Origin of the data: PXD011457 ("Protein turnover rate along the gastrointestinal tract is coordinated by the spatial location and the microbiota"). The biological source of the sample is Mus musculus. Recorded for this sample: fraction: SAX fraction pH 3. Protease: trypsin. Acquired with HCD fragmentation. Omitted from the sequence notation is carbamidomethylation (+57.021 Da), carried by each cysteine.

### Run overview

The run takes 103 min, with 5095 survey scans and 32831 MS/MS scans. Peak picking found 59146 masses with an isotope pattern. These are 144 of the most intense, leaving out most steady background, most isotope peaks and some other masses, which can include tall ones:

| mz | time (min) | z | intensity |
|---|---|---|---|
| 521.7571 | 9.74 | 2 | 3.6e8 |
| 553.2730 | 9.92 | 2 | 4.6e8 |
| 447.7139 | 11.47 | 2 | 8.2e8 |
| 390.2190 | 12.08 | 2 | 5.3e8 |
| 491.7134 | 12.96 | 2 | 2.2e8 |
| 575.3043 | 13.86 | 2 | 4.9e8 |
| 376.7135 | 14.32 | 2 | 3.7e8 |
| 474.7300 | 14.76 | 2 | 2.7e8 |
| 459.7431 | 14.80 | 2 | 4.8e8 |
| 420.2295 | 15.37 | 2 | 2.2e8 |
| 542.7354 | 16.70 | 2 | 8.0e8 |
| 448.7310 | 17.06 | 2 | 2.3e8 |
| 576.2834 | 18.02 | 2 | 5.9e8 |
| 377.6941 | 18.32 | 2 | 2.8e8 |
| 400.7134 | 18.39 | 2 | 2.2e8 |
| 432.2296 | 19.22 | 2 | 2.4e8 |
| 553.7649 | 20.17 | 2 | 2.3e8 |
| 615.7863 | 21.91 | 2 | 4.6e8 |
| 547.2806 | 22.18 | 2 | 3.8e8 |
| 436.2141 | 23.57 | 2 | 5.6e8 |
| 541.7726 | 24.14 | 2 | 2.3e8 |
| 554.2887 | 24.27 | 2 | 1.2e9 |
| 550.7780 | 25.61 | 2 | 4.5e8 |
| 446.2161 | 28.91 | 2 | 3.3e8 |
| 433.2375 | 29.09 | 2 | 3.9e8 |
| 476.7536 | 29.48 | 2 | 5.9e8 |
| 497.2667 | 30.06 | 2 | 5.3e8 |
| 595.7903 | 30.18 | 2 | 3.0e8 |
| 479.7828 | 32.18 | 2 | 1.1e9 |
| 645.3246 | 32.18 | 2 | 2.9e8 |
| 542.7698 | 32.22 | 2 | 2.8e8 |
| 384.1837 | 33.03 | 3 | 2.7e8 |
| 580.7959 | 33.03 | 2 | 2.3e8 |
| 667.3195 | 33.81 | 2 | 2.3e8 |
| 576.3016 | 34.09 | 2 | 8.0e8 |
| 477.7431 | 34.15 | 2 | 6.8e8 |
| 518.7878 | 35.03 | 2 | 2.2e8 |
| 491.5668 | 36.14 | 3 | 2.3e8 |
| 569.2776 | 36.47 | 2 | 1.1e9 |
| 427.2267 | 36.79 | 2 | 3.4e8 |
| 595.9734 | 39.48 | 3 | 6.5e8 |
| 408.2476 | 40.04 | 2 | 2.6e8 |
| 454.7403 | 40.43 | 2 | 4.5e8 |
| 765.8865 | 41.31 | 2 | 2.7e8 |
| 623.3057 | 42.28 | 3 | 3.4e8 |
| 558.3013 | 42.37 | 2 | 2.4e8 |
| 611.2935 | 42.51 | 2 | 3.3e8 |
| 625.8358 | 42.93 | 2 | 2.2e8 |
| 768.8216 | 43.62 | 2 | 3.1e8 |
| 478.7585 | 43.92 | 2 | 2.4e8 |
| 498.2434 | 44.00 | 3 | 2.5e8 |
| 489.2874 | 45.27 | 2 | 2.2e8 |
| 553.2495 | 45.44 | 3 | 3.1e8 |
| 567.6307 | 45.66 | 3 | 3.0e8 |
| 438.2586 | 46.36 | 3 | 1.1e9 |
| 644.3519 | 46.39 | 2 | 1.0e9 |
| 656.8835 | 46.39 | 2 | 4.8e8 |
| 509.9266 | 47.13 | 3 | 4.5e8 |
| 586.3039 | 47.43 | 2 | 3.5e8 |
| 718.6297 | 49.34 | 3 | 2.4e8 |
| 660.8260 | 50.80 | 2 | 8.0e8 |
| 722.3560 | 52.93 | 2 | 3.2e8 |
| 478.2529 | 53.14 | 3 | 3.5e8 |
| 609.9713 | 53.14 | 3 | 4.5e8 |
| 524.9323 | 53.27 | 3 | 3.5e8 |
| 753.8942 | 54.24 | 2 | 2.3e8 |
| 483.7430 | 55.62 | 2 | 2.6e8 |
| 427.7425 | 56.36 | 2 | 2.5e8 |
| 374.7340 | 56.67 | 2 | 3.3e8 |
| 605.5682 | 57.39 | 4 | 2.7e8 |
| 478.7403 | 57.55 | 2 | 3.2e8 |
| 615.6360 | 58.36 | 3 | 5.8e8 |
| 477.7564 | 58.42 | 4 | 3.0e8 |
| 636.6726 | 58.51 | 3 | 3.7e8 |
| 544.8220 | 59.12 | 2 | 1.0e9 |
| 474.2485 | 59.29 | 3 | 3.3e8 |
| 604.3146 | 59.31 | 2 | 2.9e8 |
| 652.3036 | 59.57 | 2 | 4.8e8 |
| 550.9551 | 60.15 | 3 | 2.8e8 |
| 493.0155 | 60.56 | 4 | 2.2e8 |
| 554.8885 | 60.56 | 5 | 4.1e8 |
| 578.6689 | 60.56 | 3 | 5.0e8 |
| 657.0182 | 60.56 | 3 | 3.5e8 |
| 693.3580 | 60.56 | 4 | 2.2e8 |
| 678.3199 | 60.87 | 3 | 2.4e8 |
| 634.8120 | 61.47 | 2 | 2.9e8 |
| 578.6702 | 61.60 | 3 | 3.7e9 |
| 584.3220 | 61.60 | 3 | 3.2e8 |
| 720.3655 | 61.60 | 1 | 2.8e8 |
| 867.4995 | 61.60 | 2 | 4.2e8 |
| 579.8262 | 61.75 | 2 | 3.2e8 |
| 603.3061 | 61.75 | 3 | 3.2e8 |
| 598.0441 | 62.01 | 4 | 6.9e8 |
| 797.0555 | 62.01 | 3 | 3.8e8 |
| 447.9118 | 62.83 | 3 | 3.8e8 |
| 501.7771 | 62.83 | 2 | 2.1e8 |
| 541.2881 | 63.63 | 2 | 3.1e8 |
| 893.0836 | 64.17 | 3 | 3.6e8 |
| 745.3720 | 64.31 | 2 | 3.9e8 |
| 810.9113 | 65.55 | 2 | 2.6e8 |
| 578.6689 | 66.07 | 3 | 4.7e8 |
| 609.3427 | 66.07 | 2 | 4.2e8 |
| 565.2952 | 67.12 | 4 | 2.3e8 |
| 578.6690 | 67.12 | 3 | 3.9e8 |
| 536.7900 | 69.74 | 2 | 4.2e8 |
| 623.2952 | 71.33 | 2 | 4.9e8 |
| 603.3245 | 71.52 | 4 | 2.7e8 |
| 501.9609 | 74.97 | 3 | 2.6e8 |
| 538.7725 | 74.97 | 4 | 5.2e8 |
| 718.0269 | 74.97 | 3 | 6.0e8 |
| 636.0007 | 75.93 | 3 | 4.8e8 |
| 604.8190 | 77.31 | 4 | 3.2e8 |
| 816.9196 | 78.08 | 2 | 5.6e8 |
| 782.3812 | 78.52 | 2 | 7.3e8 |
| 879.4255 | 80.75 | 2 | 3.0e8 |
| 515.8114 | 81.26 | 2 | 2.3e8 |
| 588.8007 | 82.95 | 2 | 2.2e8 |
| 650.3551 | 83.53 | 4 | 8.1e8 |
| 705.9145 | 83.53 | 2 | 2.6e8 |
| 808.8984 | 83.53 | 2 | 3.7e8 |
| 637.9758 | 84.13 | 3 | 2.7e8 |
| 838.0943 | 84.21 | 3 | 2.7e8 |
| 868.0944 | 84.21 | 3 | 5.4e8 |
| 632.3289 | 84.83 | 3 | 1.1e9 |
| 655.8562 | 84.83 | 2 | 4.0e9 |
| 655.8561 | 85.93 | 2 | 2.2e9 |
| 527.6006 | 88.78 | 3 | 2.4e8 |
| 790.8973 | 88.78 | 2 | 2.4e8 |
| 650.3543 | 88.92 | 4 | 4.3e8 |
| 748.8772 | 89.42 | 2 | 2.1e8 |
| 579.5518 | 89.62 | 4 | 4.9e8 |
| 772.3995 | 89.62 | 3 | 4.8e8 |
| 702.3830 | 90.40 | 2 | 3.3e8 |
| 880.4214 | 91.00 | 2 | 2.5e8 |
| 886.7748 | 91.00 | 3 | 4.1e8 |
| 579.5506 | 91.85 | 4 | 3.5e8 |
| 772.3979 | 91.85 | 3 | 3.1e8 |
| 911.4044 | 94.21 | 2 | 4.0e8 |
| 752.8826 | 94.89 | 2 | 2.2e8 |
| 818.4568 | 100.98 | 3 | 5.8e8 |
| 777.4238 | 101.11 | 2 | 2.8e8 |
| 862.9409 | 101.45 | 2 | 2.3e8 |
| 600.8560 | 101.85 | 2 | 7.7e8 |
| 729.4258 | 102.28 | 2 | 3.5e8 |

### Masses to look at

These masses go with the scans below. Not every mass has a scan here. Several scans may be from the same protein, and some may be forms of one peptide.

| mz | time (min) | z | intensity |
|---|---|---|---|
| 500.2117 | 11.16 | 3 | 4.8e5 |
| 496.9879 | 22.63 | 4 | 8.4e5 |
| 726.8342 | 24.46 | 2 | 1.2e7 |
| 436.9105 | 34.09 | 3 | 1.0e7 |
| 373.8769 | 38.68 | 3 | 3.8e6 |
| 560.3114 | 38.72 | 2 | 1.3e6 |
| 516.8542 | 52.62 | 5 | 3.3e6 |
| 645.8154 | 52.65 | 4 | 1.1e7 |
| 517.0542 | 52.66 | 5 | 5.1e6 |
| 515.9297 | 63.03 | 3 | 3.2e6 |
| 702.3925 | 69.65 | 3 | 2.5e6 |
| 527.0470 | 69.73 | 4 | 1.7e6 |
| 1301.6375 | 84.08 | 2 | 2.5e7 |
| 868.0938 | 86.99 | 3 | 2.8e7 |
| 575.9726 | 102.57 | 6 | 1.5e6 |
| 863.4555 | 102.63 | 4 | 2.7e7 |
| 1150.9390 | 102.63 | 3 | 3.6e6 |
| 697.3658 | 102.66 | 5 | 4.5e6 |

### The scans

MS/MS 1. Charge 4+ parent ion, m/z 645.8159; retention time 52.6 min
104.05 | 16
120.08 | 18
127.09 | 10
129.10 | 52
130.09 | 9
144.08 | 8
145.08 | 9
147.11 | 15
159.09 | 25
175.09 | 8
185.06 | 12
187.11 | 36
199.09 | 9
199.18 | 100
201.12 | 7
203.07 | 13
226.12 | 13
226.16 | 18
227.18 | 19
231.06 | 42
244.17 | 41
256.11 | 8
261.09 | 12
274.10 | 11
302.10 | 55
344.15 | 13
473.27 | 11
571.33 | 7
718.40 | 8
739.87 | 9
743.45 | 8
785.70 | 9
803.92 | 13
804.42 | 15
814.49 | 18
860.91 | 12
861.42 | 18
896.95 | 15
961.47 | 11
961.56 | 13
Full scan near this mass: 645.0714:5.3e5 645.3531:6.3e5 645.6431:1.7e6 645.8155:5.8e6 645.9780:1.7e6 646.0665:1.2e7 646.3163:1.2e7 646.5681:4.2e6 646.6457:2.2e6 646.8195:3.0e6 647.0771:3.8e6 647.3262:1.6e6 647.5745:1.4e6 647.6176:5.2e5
Proposed sequence: LLDDAMEADKSDEWFATRNKPK (very strong)
Interpreted peaks: Imm-M 104.05 | Imm-F 120.08 | y1-H2O 129.10 | y1-NH3 130.09 | y1 147.11 | Imm-W 159.09 | SD-H2O internal 185.06 | a2 199.18 | SD internal 203.07 | y2-H2O 226.16 | b2 227.18 | DD internal 231.06 | y2 244.17 | ME internal 261.09 | DDA internal 302.10 | LDD internal 344.15 | y12++ 739.87 | y6 743.45 | y13++ 803.92 | y13++ isotope 804.42 | y7 814.49 | y15++ 896.95 | y16++ 961.47 | y8 961.56

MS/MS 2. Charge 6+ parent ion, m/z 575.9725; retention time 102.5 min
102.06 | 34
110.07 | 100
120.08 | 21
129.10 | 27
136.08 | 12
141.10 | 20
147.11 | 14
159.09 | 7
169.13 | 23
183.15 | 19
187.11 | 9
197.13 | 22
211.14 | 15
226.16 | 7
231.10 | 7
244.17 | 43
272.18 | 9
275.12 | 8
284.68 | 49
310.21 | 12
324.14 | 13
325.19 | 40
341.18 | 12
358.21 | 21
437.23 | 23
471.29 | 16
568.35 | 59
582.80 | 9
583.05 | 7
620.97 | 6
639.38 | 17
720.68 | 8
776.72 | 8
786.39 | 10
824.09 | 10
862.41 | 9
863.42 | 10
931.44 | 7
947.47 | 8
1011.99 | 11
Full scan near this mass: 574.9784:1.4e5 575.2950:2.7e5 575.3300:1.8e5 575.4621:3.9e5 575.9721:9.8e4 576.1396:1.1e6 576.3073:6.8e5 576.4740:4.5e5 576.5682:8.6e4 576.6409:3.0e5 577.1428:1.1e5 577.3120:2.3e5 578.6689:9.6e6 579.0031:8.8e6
Proposed sequence: IWHHTFYNELRVAPEEHPVLLTEAPLNPK (strong)
Interpreted peaks: Imm-E 102.06 | Imm-H 110.07 | Imm-F 120.08 | y1-H2O 129.10 | Imm-Y 136.08 | y1 147.11 | Imm-W 159.09 | PV-CO internal 169.13 | PL-CO internal 183.15 | PV internal 197.13 | PL internal 211.14 | y2-H2O 226.16 | TE internal 231.10 | y2 244.17 | a2 272.18 | HH internal 275.12 | y5++ 284.68 | PVL internal 310.21 | WH internal 324.14 | PLN internal 325.19 | y3-NH3 341.18 | y3 358.21 | b3 437.23 | y4 471.29 | y5 568.35 | y6 639.38 | b17+++ 720.68 | b15++ 947.47 | b16++ 1011.99

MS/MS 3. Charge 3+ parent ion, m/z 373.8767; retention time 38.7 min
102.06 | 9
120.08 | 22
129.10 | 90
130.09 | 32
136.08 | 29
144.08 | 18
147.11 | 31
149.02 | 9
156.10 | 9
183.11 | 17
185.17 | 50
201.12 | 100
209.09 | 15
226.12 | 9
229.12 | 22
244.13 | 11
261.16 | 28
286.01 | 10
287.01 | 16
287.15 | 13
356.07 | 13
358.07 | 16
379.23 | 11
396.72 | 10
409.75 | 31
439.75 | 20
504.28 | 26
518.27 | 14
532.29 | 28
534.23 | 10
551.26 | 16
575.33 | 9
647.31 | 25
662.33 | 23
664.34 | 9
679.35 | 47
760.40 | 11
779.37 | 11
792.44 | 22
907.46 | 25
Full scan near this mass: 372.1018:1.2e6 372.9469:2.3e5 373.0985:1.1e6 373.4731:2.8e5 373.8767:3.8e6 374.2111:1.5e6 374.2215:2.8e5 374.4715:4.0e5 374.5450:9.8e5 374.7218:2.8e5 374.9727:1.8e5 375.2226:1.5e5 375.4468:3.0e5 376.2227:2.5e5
Proposed sequence: VLDIFRDNK (very strong)
Interpreted peaks: Imm-F 120.08 | y1-H2O 129.10 | y1-NH3 130.09 | y1 147.11 | a2 185.17 | y2-NH3 244.13 | y2 261.16 | y6++ 396.72 | y4 532.29 | y5-NH3 662.33 | y5 679.35 | y6 792.44 | y7 907.46

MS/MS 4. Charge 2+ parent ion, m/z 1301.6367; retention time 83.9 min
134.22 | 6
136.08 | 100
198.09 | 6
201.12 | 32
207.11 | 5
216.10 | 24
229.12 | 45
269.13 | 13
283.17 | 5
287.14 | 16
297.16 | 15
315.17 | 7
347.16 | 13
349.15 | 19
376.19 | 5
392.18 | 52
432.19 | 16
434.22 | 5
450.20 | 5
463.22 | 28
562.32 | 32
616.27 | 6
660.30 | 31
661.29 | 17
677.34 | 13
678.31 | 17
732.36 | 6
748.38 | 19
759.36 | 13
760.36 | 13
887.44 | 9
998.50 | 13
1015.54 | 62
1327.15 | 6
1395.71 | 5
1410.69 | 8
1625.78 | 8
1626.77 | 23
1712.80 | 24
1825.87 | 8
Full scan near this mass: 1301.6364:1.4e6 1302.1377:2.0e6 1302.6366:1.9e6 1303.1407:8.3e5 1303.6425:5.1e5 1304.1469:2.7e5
Proposed sequence: DLYANTVLSGGTTMYPGIADRMQK (weak) / DLYANTVLSGGTTMYPGLADRMQK (weak)
Interpreted peaks (best match): Imm-Y 136.08 | NT-H2O internal 198.09 | a2 201.12 | NT internal 216.10 | b2 229.12 | ANT-H2O internal 269.13 | ANT internal 287.14 | NTV-H2O internal 297.16 | NTV internal 315.17 | YAN internal 349.15 | b3 392.18 | YANT internal 450.20 | b4 463.22 | y4 562.32 | b6-H2O 660.30 | y5 677.34 | b6 678.31 | y6 748.38 | b7-H2O 759.36 | b7-NH3 760.36 | y9-NH3 998.50 | y9 1015.54 | y12 1410.69 | y15 1625.78 | y16 1712.80

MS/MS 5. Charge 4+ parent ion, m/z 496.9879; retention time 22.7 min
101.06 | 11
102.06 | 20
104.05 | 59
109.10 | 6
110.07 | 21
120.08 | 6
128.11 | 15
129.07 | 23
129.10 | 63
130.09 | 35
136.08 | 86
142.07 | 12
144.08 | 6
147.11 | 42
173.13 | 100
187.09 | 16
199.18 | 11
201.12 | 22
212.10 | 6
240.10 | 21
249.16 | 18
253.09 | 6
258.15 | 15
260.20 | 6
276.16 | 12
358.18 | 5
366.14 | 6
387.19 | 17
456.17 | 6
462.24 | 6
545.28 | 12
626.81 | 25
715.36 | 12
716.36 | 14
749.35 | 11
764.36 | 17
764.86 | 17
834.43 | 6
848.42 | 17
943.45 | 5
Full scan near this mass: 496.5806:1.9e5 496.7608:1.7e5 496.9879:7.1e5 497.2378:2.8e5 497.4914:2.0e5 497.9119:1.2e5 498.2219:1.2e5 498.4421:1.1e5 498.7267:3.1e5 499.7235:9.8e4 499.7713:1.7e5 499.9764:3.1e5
Proposed sequence: SIEQSGMYGVREKDEEK (strong)
Interpreted peaks: Imm-E 102.06 | Imm-M 104.05 | y1-H2O 129.10 | y1-NH3 130.09 | Imm-Y 136.08 | y1 147.11 | a2 173.13 | b2 201.12 | y2-H2O 258.15 | y2 276.16 | y3-H2O 387.19 | y9++ 545.28 | y10++ 626.81 | y13++ 764.36 | y13++ isotope 764.86

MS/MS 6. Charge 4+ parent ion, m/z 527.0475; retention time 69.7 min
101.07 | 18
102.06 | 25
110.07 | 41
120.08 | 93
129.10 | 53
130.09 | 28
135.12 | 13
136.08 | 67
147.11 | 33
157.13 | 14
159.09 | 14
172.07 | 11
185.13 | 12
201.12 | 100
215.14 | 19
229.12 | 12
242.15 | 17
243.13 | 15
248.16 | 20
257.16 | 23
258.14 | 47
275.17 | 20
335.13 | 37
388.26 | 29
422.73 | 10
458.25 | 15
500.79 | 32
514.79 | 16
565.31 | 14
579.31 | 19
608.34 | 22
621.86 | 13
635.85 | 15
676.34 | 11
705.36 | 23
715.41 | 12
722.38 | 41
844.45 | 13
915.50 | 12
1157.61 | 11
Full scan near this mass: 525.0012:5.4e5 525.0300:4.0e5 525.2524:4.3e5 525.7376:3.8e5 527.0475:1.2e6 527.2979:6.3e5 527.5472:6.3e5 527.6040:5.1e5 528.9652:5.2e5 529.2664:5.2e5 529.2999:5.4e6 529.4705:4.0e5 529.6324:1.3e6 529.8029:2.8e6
Proposed sequence: ITRSKEEALELINGYIQK (very strong)
Interpreted peaks: Imm-Q 101.07 | Imm-E 102.06 | y1-H2O 129.10 | y1-NH3 130.09 | Imm-Y 136.08 | y1 147.11 | AL-CO internal 157.13 | NG internal 172.07 | AL internal 185.13 | b2 215.14 | IQ internal 242.15 | LE internal 243.13 | y2-H2O 257.16 | y2-NH3 258.14 | y2 275.17 | NGY internal 335.13 | y3 388.26 | b7++ 422.73 | b8++ 458.25 | b9++ 514.79 | b10++ 579.31 | y5 608.34 | b11++ 635.85 | y6-NH3 705.36 | b6 715.41 | y6 722.38 | b7 844.45 | b8 915.50 | b10 1157.61

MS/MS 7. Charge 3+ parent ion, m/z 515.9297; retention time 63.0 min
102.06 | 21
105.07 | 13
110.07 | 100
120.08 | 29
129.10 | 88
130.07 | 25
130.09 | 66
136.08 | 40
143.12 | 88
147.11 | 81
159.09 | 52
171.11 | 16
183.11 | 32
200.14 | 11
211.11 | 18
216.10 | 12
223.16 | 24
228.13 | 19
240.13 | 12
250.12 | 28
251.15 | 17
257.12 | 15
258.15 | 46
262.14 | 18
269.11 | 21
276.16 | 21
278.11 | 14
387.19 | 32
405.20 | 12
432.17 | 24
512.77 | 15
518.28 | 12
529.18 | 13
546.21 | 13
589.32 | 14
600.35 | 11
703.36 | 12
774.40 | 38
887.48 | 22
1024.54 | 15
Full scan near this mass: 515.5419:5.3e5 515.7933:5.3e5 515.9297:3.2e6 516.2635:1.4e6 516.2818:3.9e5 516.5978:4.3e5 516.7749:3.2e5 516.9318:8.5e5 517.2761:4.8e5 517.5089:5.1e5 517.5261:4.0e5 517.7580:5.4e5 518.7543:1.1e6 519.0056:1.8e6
Proposed sequence: LNYMHIANALEEK (very strong)
Interpreted peaks: Imm-E 102.06 | Imm-H 110.07 | y1-H2O 129.10 | y1-NH3 130.09 | Imm-Y 136.08 | y1 147.11 | a2 200.14 | b2-NH3 211.11 | HI-CO internal 223.16 | b2 228.13 | NY-CO internal 250.12 | HI internal 251.15 | ANA internal 257.12 | y2-H2O 258.15 | MH internal 269.11 | y2 276.16 | NY internal 278.11 | y3-H2O 387.19 | y3 405.20 | YMH internal 432.17 | y9++ 512.77 | y4 518.28 | NYMH internal 546.21 | y5 589.32 | y6 703.36 | y7 774.40 | y8 887.48 | y9 1024.54

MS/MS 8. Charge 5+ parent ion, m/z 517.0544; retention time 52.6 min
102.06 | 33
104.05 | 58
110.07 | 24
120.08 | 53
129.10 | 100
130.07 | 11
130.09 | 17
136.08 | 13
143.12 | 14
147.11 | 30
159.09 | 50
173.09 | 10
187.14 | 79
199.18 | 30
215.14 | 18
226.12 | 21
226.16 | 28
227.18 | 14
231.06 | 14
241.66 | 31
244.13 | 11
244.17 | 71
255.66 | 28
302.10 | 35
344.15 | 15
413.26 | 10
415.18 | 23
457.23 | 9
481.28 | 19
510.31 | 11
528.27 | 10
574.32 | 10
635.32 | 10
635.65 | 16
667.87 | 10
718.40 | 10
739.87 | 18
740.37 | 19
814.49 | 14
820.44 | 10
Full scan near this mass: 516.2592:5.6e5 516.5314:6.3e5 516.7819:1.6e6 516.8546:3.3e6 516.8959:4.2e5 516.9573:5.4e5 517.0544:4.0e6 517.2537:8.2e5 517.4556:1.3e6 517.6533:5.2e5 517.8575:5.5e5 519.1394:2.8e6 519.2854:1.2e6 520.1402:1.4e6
Proposed sequence: LLDDAMEADKSDEWFATRNKPK via the M+1 peak (strong)
Interpreted peaks: Imm-E 102.06 | Imm-M 104.05 | Imm-F 120.08 | y1-H2O 129.10 | y1-NH3 130.09 | y1 147.11 | Imm-W 159.09 | AT internal 173.09 | a2 199.18 | y2-H2O 226.16 | b2 227.18 | DD internal 231.06 | DK internal 244.13 | y2 244.17 | DDA internal 302.10 | LDD internal 344.15 | LDDA internal 415.18 | b4 457.23 | y8++ 481.28 | b5 528.27 | y9++ 574.32 | y12++ 739.87 | y12++ isotope 740.37 | y7 814.49

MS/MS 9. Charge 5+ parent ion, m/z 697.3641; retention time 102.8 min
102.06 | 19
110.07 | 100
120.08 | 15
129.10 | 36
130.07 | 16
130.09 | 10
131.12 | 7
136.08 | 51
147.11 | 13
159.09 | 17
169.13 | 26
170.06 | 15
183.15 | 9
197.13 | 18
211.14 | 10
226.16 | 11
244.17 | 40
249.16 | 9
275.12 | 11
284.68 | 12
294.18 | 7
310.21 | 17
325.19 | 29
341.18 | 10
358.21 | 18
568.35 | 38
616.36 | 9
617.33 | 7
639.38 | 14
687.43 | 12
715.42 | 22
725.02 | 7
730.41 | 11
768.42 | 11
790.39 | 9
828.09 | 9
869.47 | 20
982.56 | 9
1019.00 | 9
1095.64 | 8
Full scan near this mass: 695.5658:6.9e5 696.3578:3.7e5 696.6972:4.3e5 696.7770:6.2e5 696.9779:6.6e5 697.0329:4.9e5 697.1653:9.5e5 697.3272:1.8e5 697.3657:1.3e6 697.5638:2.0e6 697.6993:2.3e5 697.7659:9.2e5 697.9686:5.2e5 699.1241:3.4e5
Proposed sequence: IWHHTFYNELRVAPEEHPMLLTEAPLNPK (strong)
Interpreted peaks: Imm-E 102.06 | Imm-H 110.07 | Imm-F 120.08 | y1-H2O 129.10 | y1-NH3 130.09 | Imm-Y 136.08 | y1 147.11 | Imm-W 159.09 | PL-CO internal 183.15 | PL internal 211.14 | y2-H2O 226.16 | y2 244.17 | HH internal 275.12 | y5++ 284.68 | PLN internal 325.19 | y3-NH3 341.18 | y3 358.21 | y5 568.35 | y6 639.38 | y7 768.42 | b12-NH3++ 790.39 | y8 869.47 | y9 982.56 | y10 1095.64

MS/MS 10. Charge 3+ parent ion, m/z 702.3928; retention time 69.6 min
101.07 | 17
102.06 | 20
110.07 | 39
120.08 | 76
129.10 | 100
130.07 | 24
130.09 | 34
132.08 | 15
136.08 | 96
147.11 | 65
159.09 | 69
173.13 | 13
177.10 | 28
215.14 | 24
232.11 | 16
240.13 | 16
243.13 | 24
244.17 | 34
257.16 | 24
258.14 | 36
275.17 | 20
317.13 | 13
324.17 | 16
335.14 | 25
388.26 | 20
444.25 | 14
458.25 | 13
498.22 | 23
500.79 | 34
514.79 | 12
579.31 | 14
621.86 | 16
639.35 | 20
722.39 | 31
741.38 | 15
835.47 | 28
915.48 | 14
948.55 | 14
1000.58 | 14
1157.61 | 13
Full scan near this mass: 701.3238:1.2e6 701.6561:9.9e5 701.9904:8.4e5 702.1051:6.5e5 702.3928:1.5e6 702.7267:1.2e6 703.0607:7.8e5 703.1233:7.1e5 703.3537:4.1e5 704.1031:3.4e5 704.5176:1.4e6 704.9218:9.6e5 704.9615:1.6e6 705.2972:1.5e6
Same neutral mass as scan 6, in a different charge state and at about the same time. The peaks in common include scan 6's b8++, b9++, b10, b10++, y1, y2, y3 and y6.
Proposed sequence: ITRSKEEALELINGYIQK (very strong)
Interpreted peaks: Imm-Q 101.07 | Imm-E 102.06 | y1-H2O 129.10 | y1-NH3 130.09 | Imm-Y 136.08 | y1 147.11 | b2 215.14 | y2-H2O 257.16 | y2-NH3 258.14 | y2 275.17 | NGY internal 335.14 | y3 388.26 | b8++ 458.25 | b9++ 514.79 | b10++ 579.31 | y6 722.39 | y7 835.47 | b8 915.48 | y8 948.55 | b10 1157.61

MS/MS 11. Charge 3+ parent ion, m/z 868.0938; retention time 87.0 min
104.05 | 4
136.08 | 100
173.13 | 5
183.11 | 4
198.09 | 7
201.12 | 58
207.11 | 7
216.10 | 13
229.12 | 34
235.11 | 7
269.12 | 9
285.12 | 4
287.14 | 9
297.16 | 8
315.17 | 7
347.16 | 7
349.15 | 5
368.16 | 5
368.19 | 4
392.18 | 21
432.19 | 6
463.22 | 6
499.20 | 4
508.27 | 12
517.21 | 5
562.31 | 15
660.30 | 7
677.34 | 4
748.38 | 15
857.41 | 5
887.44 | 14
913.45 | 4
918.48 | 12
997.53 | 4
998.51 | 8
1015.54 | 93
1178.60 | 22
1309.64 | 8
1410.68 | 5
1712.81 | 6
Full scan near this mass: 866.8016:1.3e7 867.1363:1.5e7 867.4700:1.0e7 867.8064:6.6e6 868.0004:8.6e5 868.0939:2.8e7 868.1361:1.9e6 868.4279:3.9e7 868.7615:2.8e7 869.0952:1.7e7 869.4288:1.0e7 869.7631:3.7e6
Proposed sequence: DLYANTVLSGGTTMYPGIADRMQK (weak) / DLYANTVLSGGTTMYPGLADRMQK (weak)
Interpreted peaks (best match): Imm-M 104.05 | Imm-Y 136.08 | NT-H2O internal 198.09 | a2 201.12 | YA-CO internal 207.11 | NT internal 216.10 | b2 229.12 | YA internal 235.11 | ANT-H2O internal 269.12 | ANT internal 287.14 | NTV-H2O internal 297.16 | NTV internal 315.17 | YAN internal 349.15 | b3 392.18 | b4 463.22 | y9++ 508.27 | y4 562.31 | b6-H2O 660.30 | y5 677.34 | y6 748.38 | y17++ 913.45 | y8 918.48 | y9-H2O 997.53 | y9-NH3 998.51 | y9 1015.54 | y10 1178.60 | y11 1309.64 | y12 1410.68 | y16 1712.81

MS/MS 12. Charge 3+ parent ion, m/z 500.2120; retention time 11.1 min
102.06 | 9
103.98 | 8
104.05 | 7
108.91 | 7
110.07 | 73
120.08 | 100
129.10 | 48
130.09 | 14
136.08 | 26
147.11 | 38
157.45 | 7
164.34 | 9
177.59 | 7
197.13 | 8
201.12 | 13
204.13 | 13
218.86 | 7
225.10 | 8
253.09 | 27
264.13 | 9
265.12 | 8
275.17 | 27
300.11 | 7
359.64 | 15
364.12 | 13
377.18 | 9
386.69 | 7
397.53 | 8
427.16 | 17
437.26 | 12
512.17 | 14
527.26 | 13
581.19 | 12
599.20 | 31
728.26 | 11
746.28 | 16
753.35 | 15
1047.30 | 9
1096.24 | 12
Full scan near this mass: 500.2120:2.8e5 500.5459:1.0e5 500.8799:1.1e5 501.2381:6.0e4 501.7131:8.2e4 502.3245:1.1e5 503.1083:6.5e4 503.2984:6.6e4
Proposed sequence: SDDHGSFPEDHAGK (very strong)
Interpreted peaks: Imm-E 102.06 | Imm-H 110.07 | Imm-F 120.08 | y1-H2O 129.10 | y1-NH3 130.09 | y1 147.11 | y2 204.13 | DH-CO internal 225.10 | DH internal 253.09 | y5++ 264.13 | y3 275.17 | b6++ 300.11 | y7++ 377.18 | b5 512.17 | y5 527.26 | b6-H2O 581.19 | b6 599.20 | b7-H2O 728.26 | b7 746.28 | y7 753.35

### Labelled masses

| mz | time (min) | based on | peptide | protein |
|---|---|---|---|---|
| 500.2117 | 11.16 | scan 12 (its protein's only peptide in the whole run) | SDDHGSFPEDHAGK | Arhgap32 (rests on one peptide) |
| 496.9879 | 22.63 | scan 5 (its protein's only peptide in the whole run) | SIEQSGMYGVREKDEEK | Cebpzos (rests on one peptide) |
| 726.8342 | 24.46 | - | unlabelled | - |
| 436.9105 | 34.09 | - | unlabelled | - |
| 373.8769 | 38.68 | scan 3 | VLDIFRDNK | Samhd1 |
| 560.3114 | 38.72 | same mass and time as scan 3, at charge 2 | VLDIFRDNK | Samhd1 |
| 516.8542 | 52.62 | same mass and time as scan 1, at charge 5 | LLDDAMEADKSDEWFATRNKPK | Glod4 |
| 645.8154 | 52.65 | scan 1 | LLDDAMEADKSDEWFATRNKPK | Glod4 |
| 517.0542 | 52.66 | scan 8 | LLDDAMEADKSDEWFATRNKPK via the M+1 peak | Glod4 |
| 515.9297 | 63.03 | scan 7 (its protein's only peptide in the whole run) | LNYMHIANALEEK | Aim2 (rests on one peptide) |
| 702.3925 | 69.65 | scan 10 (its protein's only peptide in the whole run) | ITRSKEEALELINGYIQK | Pin1 (rests on one peptide) |
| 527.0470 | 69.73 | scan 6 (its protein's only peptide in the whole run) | ITRSKEEALELINGYIQK | Pin1 (rests on one peptide) |
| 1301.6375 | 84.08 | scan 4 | DLYANTVLSGGTTMYPGIADRMQK (I or L uncertain) | Actb (or a close relative) |
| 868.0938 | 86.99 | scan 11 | DLYANTVLSGGTTMYPGIADRMQK (I or L uncertain) | Actb (or a close relative) |
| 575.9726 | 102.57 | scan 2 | IWHHTFYNELRVAPEEHPVLLTEAPLNPK | Actb (or a close relative) |
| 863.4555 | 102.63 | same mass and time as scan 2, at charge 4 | IWHHTFYNELRVAPEEHPVLLTEAPLNPK | Actb (or a close relative) |
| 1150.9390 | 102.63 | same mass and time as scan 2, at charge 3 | IWHHTFYNELRVAPEEHPVLLTEAPLNPK | Actb (or a close relative) |
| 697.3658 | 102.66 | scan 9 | IWHHTFYNELRVAPEEHPMLLTEAPLNPK | a variant or close relative of Actb |

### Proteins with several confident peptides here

- Scans 2, 4, 9 and 11: 3 peptides of Actin, cytoplasmic 1 (Actb, P60710) or of its close relatives.